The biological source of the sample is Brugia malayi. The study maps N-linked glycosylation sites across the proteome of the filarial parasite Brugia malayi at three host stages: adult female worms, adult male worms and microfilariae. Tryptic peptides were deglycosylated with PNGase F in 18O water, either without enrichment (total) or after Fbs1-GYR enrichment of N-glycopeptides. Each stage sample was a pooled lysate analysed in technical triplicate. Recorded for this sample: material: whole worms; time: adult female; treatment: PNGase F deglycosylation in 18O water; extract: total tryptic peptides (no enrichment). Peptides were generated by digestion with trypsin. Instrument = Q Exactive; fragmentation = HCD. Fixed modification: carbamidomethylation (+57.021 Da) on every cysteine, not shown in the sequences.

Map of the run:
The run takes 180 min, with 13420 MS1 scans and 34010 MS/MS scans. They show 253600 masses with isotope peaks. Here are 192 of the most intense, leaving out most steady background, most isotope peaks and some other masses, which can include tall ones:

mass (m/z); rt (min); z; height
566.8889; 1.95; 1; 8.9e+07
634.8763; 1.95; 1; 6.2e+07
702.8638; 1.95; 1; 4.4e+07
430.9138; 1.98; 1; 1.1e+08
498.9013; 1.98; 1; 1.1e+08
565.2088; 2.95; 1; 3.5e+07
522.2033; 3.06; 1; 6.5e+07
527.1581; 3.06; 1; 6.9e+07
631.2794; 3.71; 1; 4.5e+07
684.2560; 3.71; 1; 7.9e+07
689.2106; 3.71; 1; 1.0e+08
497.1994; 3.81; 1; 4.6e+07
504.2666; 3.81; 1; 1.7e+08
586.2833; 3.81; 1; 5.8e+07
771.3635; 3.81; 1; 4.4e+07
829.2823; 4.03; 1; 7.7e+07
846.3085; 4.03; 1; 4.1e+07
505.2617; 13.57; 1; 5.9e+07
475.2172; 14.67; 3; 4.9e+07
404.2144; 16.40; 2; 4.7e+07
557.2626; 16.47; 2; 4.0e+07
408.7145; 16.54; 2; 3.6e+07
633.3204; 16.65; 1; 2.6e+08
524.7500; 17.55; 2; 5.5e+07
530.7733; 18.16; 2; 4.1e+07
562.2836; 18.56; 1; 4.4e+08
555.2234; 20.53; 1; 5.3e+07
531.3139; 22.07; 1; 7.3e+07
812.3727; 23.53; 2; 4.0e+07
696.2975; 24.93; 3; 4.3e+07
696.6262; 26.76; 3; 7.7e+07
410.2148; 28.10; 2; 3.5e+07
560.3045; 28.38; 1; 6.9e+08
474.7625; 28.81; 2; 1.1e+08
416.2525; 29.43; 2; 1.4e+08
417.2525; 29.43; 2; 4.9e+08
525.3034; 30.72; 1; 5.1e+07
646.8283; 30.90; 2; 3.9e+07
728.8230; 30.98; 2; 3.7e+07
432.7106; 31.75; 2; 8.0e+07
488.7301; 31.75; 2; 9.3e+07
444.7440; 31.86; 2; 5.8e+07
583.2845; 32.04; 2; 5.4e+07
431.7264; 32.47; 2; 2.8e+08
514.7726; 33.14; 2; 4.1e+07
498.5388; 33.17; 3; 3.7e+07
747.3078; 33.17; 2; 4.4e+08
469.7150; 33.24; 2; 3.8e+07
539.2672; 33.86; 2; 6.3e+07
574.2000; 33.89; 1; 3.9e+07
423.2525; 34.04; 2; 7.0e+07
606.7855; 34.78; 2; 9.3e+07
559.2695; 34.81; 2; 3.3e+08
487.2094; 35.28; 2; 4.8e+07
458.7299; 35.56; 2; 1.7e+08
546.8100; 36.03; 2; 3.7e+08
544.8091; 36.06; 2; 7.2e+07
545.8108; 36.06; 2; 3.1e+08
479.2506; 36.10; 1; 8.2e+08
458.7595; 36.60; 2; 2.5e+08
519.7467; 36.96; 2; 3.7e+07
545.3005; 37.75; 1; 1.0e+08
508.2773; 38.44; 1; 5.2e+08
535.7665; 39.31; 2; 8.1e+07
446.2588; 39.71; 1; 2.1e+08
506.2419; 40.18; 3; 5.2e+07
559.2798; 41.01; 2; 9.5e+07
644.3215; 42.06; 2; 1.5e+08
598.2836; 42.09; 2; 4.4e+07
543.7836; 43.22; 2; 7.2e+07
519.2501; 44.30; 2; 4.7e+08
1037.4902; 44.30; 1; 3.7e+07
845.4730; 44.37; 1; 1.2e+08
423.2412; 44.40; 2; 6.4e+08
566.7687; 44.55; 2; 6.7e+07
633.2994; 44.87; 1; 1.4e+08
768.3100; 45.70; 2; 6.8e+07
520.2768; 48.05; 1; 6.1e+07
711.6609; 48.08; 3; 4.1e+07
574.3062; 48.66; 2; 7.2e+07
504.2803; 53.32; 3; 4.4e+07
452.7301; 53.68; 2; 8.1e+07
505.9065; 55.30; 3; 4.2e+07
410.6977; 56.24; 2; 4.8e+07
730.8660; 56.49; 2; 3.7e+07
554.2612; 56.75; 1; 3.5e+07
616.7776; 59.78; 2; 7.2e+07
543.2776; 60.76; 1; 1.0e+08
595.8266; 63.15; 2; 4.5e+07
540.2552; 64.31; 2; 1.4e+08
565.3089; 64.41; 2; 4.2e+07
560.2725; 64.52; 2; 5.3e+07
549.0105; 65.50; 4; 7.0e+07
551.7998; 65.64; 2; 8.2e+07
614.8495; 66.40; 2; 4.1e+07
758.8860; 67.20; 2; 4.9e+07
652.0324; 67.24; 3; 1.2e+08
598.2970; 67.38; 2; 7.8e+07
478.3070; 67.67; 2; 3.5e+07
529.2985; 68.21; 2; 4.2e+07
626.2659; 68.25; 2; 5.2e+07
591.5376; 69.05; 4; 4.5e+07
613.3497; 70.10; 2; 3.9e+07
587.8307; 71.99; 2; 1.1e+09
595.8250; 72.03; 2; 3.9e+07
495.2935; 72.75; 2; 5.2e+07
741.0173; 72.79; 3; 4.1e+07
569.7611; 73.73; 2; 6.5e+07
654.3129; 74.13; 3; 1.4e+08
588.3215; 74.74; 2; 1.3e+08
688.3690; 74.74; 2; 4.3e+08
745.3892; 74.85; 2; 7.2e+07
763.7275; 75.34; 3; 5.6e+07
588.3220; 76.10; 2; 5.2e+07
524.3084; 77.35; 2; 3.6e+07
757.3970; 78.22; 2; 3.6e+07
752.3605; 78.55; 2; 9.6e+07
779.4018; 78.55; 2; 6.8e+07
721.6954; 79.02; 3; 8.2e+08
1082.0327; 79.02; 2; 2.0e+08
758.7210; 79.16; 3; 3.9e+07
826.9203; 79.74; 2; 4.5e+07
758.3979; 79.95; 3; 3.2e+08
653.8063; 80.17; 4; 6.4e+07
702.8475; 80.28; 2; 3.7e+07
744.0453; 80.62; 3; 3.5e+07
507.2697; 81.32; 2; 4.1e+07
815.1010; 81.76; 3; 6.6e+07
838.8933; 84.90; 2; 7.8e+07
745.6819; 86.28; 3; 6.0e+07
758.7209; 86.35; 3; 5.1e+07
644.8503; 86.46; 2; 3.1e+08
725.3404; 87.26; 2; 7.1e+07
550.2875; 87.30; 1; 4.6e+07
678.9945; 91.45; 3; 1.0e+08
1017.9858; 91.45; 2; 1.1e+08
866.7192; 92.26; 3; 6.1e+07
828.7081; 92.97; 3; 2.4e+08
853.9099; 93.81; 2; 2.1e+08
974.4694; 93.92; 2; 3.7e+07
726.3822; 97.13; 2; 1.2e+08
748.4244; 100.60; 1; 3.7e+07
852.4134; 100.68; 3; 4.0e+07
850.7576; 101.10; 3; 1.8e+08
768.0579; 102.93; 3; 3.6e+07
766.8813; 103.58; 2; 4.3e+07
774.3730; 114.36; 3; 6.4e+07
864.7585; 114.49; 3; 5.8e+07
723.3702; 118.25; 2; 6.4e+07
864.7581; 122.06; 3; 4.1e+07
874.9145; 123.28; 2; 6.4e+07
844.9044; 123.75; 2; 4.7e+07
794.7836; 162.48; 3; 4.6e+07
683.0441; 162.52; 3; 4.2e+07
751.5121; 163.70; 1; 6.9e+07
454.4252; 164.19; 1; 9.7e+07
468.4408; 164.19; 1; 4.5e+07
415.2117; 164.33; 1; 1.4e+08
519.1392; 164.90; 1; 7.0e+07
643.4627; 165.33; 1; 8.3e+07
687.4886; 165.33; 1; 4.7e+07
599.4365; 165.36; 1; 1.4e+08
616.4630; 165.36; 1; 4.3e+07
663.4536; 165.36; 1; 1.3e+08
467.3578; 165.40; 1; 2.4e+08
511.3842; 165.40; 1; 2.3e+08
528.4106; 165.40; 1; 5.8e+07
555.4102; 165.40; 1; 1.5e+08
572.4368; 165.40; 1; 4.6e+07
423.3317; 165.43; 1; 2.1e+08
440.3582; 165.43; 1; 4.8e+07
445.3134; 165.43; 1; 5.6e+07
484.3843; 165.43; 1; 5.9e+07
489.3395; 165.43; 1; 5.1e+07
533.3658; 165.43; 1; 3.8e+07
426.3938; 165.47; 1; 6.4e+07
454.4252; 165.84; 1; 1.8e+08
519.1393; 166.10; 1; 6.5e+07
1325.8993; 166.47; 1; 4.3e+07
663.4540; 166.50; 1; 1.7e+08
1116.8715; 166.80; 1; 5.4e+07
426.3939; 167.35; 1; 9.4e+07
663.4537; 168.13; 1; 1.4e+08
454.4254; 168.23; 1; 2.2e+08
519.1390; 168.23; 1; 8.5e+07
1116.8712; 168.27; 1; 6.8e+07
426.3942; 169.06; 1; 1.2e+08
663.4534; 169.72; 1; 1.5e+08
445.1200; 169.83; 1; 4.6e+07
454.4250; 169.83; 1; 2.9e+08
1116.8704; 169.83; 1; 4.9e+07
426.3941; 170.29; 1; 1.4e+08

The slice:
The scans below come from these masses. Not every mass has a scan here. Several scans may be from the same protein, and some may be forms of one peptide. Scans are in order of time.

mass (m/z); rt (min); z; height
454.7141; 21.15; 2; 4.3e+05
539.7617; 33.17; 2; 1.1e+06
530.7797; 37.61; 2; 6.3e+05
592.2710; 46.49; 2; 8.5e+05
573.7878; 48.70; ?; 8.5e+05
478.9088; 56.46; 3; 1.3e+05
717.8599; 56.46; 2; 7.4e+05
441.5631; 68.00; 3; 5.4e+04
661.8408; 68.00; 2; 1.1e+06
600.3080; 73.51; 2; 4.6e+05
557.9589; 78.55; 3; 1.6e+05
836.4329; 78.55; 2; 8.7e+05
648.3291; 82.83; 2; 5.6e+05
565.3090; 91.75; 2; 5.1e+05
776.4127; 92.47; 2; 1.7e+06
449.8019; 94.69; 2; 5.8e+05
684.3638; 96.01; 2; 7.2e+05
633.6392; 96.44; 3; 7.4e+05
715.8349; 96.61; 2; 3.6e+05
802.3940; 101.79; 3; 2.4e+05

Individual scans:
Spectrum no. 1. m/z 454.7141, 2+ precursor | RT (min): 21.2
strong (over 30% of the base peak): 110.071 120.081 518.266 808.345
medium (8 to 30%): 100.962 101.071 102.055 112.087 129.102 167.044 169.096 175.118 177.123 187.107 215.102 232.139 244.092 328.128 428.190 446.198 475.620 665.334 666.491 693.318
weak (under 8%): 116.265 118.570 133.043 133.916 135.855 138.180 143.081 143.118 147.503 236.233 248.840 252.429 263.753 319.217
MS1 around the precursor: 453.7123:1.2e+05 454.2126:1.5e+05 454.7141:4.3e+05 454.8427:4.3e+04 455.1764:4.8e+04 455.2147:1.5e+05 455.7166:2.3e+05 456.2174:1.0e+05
What it could be:
#1 ENFGTQGR (about even)
Peak identities: {"immonium F": 120.081, "y5": 518.266, "y1": 175.118, "a1": 102.055, "y6": 665.334, "y2": 232.139, "precursor-NH3^2": 446.198, "b2": 244.092, "immonium Q": 101.071, "immonium R-NH3": 112.087}

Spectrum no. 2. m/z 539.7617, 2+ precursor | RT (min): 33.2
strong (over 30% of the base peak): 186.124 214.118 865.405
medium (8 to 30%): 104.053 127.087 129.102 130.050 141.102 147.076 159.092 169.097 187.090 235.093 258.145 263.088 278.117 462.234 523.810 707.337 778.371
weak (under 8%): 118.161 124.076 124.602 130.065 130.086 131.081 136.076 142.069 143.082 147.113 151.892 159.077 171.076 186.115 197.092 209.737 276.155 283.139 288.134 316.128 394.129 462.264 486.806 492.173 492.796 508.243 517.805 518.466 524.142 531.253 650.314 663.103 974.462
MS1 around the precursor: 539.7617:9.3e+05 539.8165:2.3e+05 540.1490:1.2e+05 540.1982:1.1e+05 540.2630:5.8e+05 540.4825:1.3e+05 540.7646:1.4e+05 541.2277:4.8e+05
What it could be:
#1 NVSAGSTWEK (almost certain)
Peak identities: {"a2": 186.124, "y8": 865.405, "b2": 214.118, "immonium W": 159.092, "y6": 707.337, "y3": 462.234, "y1-H2O": 129.102, "y7": 778.371, "y2-H2O": 258.145, "y1": 147.113, "y1-NH3": 130.086, "internal SA-CO": 131.081, "b2-NH3": 197.092, "y2": 276.155, "y5": 650.314, "internal SA": 159.077, "internal TW": 288.134, "internal WE": 316.128, "b3-H2O": 283.139, "precursor-NH3^2": 531.253}

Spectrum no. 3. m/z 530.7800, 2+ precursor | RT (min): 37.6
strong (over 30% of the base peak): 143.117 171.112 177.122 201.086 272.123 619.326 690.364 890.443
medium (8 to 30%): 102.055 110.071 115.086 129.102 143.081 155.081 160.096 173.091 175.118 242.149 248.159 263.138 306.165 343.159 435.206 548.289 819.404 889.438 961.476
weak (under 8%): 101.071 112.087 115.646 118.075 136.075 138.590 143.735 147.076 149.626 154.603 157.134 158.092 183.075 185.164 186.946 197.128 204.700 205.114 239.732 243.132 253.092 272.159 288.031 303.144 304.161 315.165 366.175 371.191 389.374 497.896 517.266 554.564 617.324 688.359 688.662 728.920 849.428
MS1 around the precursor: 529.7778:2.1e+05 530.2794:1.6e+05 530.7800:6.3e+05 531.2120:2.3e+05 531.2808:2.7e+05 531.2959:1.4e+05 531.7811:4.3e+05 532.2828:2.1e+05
What it could be:
#1 VAAEAAIEER selected as M+2 (almost certain)
Peak identities: {"b2": 171.112, "a2": 143.117, "internal AAE": 272.123, "b3": 242.149, "y1": 175.118, "internal AAEA": 343.159, "immonium E": 102.055, "b4": 371.191, "y6": 688.359, "immonium R-NH3": 112.087, "y2": 304.161, "y5": 617.324, "y1-NH3": 158.092}

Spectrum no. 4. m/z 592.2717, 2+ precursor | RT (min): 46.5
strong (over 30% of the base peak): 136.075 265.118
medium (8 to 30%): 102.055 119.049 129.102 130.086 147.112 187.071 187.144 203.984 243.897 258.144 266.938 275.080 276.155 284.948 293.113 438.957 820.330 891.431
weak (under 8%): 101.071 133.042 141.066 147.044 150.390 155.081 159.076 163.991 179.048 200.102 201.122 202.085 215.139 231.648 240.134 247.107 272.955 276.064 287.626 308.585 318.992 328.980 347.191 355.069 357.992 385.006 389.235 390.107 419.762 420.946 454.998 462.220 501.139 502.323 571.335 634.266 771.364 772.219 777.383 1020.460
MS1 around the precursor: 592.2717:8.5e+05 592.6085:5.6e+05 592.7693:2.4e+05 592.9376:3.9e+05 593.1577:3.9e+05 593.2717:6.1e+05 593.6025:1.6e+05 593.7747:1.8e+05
What it could be:
#1 YENCDLLEK (highly likely)
Peak identities: {"immonium Y": 136.075, "a2": 265.118, "y7": 891.431, "y2": 276.155, "y1-H2O": 129.102, "y1": 147.112, "immonium E": 102.055, "y1-NH3": 130.086, "b2": 293.113, "y2-H2O": 258.144, "internal NC": 275.080, "y6": 777.383, "y4": 502.323, "internal NCD": 390.107, "y8": 1020.460, "y3": 389.235, "internal CD": 276.064, "immonium C(cam)": 133.042}

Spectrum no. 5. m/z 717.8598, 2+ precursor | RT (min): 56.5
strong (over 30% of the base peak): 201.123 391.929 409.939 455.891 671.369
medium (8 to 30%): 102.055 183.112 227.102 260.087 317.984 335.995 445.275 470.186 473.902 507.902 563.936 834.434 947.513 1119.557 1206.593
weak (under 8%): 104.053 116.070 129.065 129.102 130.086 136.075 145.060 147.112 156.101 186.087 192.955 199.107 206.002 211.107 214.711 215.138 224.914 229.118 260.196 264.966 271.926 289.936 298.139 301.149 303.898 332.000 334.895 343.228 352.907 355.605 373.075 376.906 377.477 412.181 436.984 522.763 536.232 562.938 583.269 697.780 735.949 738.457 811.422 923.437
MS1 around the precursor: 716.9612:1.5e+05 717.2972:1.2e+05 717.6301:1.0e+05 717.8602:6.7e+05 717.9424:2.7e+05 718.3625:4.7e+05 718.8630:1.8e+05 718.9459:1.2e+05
What it could be:
#1 EVSGDIYPEGQLK (almost certain)
Peak identities: {"a2": 201.123, "y6": 671.369, "internal SGD": 260.087, "y7": 834.434, "b5-H2O": 470.186, "y11": 1206.593, "a1": 102.055, "y4": 445.275, "y10": 1119.557, "y8": 947.513, "b3-H2O": 298.139, "immonium Y": 136.075, "y1": 147.112, "internal PEGQ": 412.181, "b2": 229.118, "y1-H2O": 129.102, "y2": 260.196, "b2-H2O": 211.107, "y1-NH3": 130.086, "b6-H2O": 583.269, "y9-H2O^2": 522.763}

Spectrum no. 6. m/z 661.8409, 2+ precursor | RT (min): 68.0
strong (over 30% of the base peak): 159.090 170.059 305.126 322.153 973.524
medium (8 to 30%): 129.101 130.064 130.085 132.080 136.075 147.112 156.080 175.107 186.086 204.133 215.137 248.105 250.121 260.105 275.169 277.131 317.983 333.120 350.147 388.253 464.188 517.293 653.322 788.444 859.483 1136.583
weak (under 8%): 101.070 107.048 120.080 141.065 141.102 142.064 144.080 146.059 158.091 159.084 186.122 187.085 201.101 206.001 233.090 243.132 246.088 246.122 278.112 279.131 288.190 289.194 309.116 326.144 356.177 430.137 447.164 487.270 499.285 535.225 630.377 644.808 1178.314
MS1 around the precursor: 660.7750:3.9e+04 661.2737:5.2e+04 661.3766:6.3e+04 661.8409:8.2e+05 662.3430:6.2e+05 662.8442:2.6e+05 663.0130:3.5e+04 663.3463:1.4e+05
What it could be:
#1 WYNAGTIELAGK (almost certain)
Peak identities: {"immonium W": 159.090, "a2": 322.153, "y10": 973.524, "y8": 788.444, "immonium Y": 136.075, "b2": 350.147, "y3": 275.169, "precursor-NH3^2": 653.322, "y2": 204.133, "y1-H2O": 129.101, "y9": 859.483, "y4": 388.253, "internal NA": 186.086, "y1": 147.112, "y11": 1136.583, "y5": 517.293, "b3": 464.188, "y1-NH3": 130.085, "internal TI": 215.137, "y6": 630.377, "internal IE": 243.132, "internal NA-CO": 158.091, "b4": 535.225, "y10^2": 487.270, "y2-H2O": 186.122, "y5-H2O": 499.285, "internal YN": 278.112, "b3-NH3": 447.164}

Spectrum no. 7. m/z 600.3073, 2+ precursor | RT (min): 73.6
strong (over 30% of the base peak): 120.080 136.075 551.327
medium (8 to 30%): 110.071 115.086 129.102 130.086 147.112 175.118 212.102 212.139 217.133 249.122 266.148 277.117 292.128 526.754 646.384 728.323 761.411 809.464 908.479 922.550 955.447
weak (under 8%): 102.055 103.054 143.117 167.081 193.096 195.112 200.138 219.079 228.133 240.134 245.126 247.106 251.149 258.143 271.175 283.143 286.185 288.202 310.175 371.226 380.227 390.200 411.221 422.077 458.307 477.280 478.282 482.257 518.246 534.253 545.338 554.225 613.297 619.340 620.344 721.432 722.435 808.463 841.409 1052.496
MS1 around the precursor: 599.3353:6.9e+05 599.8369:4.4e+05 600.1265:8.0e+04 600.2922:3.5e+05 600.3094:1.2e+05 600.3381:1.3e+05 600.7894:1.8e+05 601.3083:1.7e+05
What it could be:
#1 AGYFDTSGIIR (almost certain)
Peak identities: {"immonium F": 120.080, "immonium Y": 136.075, "y7": 761.411, "y8": 908.479, "y1": 175.118, "y6": 646.384, "b3": 292.128, "y5": 545.338, "internal SGI": 258.143, "internal SGI-H2O": 240.134, "y4": 458.307, "y2-NH3": 271.175, "y2": 288.202, "b5": 554.225, "internal SGII": 371.226}

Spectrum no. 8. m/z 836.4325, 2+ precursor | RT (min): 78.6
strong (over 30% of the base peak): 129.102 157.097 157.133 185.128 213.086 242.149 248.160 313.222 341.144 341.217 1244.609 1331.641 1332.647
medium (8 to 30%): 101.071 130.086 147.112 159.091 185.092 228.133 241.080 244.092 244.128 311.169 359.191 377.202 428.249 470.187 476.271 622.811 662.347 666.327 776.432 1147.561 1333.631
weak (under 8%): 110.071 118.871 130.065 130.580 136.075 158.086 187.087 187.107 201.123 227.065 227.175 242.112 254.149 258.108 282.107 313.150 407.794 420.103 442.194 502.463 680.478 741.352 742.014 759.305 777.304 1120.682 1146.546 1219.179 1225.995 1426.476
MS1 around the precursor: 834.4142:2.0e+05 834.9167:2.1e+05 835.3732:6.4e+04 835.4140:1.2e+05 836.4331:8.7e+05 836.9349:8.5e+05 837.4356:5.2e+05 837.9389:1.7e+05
What it could be:
#1 LAGVSPDQELWVETK (almost certain)
Peak identities: {"b3": 242.149, "b2": 185.128, "y1-H2O": 129.102, "a4": 313.222, "y10": 1244.609, "a2": 157.133, "y11+i": 1332.647, "y11": 1331.641, "internal PD": 213.086, "y2": 248.160, "internal GV": 157.097, "internal PDQ": 341.144, "b4": 341.217, "internal PDQE": 470.187, "y3-H2O": 359.191, "internal GVS": 244.128, "y11^2": 666.327, "immonium W": 159.091, "y5": 662.347, "y1": 147.112, "y4": 476.271, "y10^2": 622.811, "b5": 428.249, "y3": 377.202, "y9": 1147.561, "internal SP": 185.092, "y1-NH3": 130.086, "internal DQ": 244.092, "internal AGV": 228.133, "immonium Q": 101.071, "internal QE": 258.108, "internal VS": 187.107}

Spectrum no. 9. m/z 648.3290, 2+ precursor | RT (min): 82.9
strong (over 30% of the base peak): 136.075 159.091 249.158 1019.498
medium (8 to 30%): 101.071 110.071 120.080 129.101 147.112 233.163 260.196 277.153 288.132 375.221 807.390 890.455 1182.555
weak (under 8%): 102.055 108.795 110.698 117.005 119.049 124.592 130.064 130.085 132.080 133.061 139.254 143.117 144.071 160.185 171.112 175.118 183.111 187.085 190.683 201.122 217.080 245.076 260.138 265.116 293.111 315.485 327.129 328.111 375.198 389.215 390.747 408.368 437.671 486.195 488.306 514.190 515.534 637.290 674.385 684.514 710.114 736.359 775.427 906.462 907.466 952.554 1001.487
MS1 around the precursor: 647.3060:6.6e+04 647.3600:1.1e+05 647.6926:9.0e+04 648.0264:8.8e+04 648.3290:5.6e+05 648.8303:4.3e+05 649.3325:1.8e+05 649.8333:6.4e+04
What it could be:
#1 IYEDTWIDLK (almost certain)
Peak identities: {"immonium Y": 136.075, "a2": 249.158, "y8": 1019.498, "immonium W": 159.091, "b2": 277.153, "y2": 260.196, "y9": 1182.555, "y1": 147.112, "y7": 890.455, "y1-H2O": 129.101, "y3": 375.221, "internal TW": 288.132, "internal YE": 293.111, "y6": 775.427, "y1-NH3": 130.085, "y4": 488.306, "internal YE-CO": 265.116, "y8-H2O": 1001.487, "y5": 674.385, "internal TW-CO": 260.138, "immonium E": 102.055, "internal DT": 217.080, "internal ED": 245.076}

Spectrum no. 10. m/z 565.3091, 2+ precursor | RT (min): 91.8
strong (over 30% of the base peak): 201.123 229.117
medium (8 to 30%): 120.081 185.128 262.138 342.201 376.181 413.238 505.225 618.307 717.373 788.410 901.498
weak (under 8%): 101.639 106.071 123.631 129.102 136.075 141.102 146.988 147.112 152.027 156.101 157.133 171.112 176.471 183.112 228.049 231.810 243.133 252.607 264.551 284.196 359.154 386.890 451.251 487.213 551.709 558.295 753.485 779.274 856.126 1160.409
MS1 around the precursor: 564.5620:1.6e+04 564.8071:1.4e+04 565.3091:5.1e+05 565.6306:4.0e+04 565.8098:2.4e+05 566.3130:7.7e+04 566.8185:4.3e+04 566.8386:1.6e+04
What it could be:
#1 DILAVLENDK (almost certain)
Peak identities: {"a2": 201.123, "b2": 229.117, "y7": 788.410, "y8": 901.498, "b3": 342.201, "y5": 618.307, "y6": 717.373, "y2": 262.138, "y3": 376.181, "b4": 413.238, "internal LA": 185.128, "y4": 505.225, "internal LE": 243.133, "y3-NH3": 359.154, "internal LA-CO": 157.133, "internal AV": 171.112, "y1-H2O": 129.102, "y4-H2O": 487.213, "y1": 147.112, "y8^2": 451.251, "internal LAV": 284.196}

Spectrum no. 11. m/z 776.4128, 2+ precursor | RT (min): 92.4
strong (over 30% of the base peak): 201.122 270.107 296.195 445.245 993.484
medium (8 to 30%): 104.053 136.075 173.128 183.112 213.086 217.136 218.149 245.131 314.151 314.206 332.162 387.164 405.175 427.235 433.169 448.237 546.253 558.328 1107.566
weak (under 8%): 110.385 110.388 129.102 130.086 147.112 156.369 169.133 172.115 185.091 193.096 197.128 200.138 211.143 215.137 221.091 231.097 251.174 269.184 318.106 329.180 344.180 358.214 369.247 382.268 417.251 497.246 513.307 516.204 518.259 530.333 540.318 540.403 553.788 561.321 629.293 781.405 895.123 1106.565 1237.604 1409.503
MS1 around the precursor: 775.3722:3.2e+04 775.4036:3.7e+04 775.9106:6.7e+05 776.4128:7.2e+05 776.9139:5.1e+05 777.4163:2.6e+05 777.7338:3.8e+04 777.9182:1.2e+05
What it could be:
#1 ISIMIPDGYITEAK selected as M+1 (almost certain)
Peak identities: {"y9": 993.484, "b3-H2O": 296.195, "b4": 445.245, "b2": 201.122, "internal PDG": 270.107, "internal IM-CO": 217.136, "internal IM": 245.131, "b3": 314.206, "b4-H2O": 427.235, "a2": 173.128, "internal SIM": 332.162, "internal PD": 213.086, "internal PDGY": 433.169, "immonium Y": 136.075, "y4": 448.237, "b5": 558.328, "y2": 218.149, "immonium M": 104.053, "y10+i": 1107.566, "internal PDGYI": 546.253, "b2-H2O": 183.112, "internal SIM-H2O": 314.151, "y7": 781.405, "y11": 1237.604, "b5-H2O": 540.318, "y1-H2O": 129.102, "y10^2": 553.788, "a4": 417.251, "y10": 1106.565, "internal PD-CO": 185.091, "y5": 561.321, "internal TE": 231.097, "y1": 147.112, "internal IMI": 358.214, "internal GY-CO": 193.096, "a5": 530.333, "y3-H2O": 329.180, "internal GY": 221.091, "y1-NH3": 130.086, "y2-H2O": 200.138, "internal ITE": 344.180, "internal IP": 211.143, "internal IT-H2O": 197.128, "internal IT": 215.137, "y9^2": 497.246}

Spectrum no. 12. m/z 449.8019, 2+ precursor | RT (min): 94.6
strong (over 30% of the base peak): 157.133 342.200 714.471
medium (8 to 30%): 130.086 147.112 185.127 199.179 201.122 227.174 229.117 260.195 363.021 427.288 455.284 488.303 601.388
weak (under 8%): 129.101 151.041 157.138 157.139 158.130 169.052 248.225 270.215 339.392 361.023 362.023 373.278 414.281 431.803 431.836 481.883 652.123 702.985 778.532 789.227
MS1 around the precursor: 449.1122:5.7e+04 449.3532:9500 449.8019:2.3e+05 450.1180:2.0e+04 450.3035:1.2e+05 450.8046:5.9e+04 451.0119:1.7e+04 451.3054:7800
What it could be:
#1 ALLIDLIK (almost certain)
Peak identities: {"a2": 157.133, "y6": 714.471, "internal LID": 342.200, "b2": 185.127, "internal LL-CO": 199.179, "y5": 601.388, "y1": 147.112, "internal LL": 227.174, "internal ID": 229.117, "y2": 260.195, "y4": 488.303, "internal LLID": 455.284, "internal ID-CO": 201.122, "y1-NH3": 130.086, "y3": 373.278, "y1-H2O": 129.101, "a3": 270.215, "y7^2": 414.281}

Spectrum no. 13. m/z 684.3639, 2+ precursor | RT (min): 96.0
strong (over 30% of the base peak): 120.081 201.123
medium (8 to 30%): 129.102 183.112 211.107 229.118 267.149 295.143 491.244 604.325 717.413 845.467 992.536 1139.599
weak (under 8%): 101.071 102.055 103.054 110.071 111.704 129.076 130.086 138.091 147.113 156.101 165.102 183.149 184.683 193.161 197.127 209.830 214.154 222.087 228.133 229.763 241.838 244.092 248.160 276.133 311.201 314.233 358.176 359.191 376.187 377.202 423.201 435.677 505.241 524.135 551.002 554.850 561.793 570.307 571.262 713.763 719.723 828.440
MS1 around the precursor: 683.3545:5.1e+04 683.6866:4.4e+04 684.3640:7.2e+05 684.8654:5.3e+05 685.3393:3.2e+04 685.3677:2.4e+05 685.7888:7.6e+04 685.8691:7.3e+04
What it could be:
#1 EVFFQLLNETK (almost certain)
Peak identities: {"immonium F": 120.081, "a2": 201.123, "b2": 229.118, "y4": 491.244, "y6": 717.413, "y5": 604.325, "y8": 992.536, "internal FF-CO": 267.149, "y7": 845.467, "b2-H2O": 211.107, "y9": 1139.599, "internal FF": 295.143, "y1-H2O": 129.102, "y2": 248.160, "y9^2": 570.307, "y1": 147.113, "y1-NH3": 130.086, "a1": 102.055, "internal LN": 228.133, "y3-H2O": 359.191, "internal FQ": 276.133, "b3-H2O": 358.176, "immonium Q": 101.071, "y7-NH3": 828.440, "internal NE": 244.092, "internal FFQ": 423.201, "b3": 376.187, "y9-NH3^2": 561.793, "b4-H2O": 505.241, "y3": 377.202}

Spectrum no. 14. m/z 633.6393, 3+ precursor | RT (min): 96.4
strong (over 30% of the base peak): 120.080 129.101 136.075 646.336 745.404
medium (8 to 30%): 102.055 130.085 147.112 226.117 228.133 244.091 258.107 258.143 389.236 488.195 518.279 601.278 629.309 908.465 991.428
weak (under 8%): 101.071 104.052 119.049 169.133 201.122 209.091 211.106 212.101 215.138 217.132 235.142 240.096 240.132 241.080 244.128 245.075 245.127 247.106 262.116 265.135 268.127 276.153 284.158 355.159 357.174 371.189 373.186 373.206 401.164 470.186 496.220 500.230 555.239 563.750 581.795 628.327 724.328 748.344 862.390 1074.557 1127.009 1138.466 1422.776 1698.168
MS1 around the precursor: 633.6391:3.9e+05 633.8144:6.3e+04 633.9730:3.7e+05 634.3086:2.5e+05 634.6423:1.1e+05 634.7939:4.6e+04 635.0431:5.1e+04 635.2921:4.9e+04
What it could be:
#1 DKEDIFNEYVQELEK (almost certain)
Peak identities: {"immonium F": 120.080, "immonium Y": 136.075, "y6": 745.404, "y5": 646.336, "y1-H2O": 129.101, "y7": 908.465, "immonium E": 102.055, "y4": 518.279, "y1": 147.112, "y2-H2O": 258.143, "b5": 601.278, "internal NE": 244.091, "internal QE": 258.107, "b2-H2O": 226.117, "y5-NH3": 629.309, "y1-NH3": 130.085, "internal VQ": 228.133, "b4": 488.195, "y3": 389.236, "b8": 991.428, "y5-H2O": 628.327, "y6^2": 373.206, "internal FN": 262.116, "y2": 276.153, "b7": 862.390, "immonium Q": 101.071, "internal QELE": 500.230, "internal QE-H2O": 240.096, "internal VQE": 357.174, "internal QEL": 371.189, "b4-H2O": 470.186, "b3-H2O": 355.159, "internal ED": 245.075, "b6": 748.344, "b8^2": 496.220, "b2": 244.128}

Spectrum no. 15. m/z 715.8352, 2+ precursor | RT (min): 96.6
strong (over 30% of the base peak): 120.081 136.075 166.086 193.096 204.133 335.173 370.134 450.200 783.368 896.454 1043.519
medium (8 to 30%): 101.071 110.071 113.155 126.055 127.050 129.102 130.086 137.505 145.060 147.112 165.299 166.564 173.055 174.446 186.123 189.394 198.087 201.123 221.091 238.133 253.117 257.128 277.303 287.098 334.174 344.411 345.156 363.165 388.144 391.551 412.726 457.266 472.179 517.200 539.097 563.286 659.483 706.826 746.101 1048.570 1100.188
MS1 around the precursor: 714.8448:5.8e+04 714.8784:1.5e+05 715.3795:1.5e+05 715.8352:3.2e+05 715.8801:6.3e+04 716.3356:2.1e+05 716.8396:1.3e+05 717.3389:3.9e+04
What it could be:
#1 DGNTFLGYIDMGK (almost certain)
Peak identities: {"y7": 783.368, "immonium F": 120.081, "y8": 896.454, "immonium Y": 136.075, "y2": 204.133, "y3": 335.173, "y4": 450.200, "internal GY-CO": 193.096, "b4-H2O": 370.134, "y9": 1043.519, "b2": 173.055, "internal NTF": 363.165, "b4": 388.144, "b3": 287.098, "y1-H2O": 129.102, "precursor-H2O^2": 706.826, "y1": 147.112, "b5-H2O": 517.200, "y1-NH3": 130.086, "y5": 563.286, "internal LGY": 334.174, "internal NTF-H2O": 345.156, "a2": 145.060, "y2-H2O": 186.123, "internal GY": 221.091}

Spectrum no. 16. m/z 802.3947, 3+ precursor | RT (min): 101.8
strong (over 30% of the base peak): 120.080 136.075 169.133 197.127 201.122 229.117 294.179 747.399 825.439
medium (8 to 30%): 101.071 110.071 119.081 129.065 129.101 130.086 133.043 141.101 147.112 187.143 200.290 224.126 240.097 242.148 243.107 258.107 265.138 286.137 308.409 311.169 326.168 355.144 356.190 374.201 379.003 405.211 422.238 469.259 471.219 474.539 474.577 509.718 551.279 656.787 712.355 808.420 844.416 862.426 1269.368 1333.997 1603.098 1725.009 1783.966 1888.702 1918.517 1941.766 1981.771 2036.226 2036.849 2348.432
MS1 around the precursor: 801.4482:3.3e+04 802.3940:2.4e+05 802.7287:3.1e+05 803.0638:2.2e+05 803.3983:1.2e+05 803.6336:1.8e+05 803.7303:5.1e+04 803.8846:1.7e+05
What it could be:
#1 DLGGQIQILTCSEQDPVEQFK (almost certain)
Peak identities: {"a2": 201.122, "y6": 747.399, "internal PV-CO": 169.133, "y2": 294.179, "immonium F": 120.080, "b2": 229.117, "b8": 825.439, "internal PV": 197.127, "immonium Q": 101.071, "y7": 862.426, "y4": 551.279, "y1": 147.112, "y1-NH3": 130.086, "internal GGQ": 243.107, "b5": 471.219, "y3": 422.238, "internal QI": 242.148, "b8-NH3": 808.420, "b7": 712.355, "y6^2": 374.201, "internal EQ": 258.107, "immonium C(cam)": 133.043, "y3-NH3": 405.211, "internal LGGQ": 356.190, "internal PVE": 326.168, "y1-H2O": 129.101, "y7-H2O": 844.416, "internal EQ-H2O": 240.097, "b3": 286.137}

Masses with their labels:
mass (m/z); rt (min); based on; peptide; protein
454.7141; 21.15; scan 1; ENFGTQGR (uncertain); bma-gspd-1, if the peptide is right
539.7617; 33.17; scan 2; NVSAGSTWEK; Bm7628 (A0A0I9R350)
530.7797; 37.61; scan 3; VAAEAAIEER selected as M+2; Bm7628 (A0A0I9R350)
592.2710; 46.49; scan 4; YENCDLLEK; Bm7628 (A0A0I9R350)
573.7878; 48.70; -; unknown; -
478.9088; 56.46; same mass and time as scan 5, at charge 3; EVSGDIYPEGQLK; bma-gspd-1
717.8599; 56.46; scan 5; EVSGDIYPEGQLK; bma-gspd-1
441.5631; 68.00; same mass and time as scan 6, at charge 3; WYNAGTIELAGK; bma-ttr-5.3
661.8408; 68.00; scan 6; WYNAGTIELAGK; bma-ttr-5.3
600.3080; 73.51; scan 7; AGYFDTSGIIR; bma-gspd-1
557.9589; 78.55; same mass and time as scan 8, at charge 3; LAGVSPDQELWVETK; Bm7628 (A0A0I9R350)
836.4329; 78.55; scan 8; LAGVSPDQELWVETK; Bm7628 (A0A0I9R350)
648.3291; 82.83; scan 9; IYEDTWIDLK; Bm7438 (A0A0K0JSF1)
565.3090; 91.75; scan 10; DILAVLENDK; Bm7628 (A0A0I9R350)
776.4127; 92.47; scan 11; ISIMIPDGYITEAK selected as M+1; bma-ttr-5.3
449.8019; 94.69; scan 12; ALLIDLIK; Bm7628 (A0A0I9R350)
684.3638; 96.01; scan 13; EVFFQLLNETK; Bm7628 (A0A0I9R350)
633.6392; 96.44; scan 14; DKEDIFNEYVQELEK; Bm7628 (A0A0I9R350)
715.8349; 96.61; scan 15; DGNTFLGYIDMGK; Bm7438 (A0A0K0JSF1)
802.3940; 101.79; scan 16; DLGGQIQILTCSEQDPVEQFK; Bm7438 (A0A0K0JSF1)

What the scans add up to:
- Scans 2, 3, 4, 8, 10, 12, 13 and 14: 8 peptides of Bm7628 (Bm7628, A0A0I9R350). These scans cover residues 313-327, 733-742, 827-841, 924-933, 966-973, 992-1000, 1020-1030 and 1107-1116 of its 1158 residues.
- Scans 5 and 7: 2 peptides of Glucose-6-phosphate 1-dehydrogenase (bma-gspd-1, A0A0K0IYU1). These scans cover residues 270-280 and 399-411 of its 540 residues. Scan 1 may belong here too.
- Scans 6 and 11: 2 peptides of Bm6061 (bma-ttr-5.3, A0A0J9Y7E7). These scans cover residues 106-119 and 124-135 of its 145 residues.
- Scans 9, 15 and 16: 3 peptides of Bm7438 (Bm7438, A0A0K0JSF1). These scans cover residues 70-90, 127-139 and 177-186 of its 348 residues.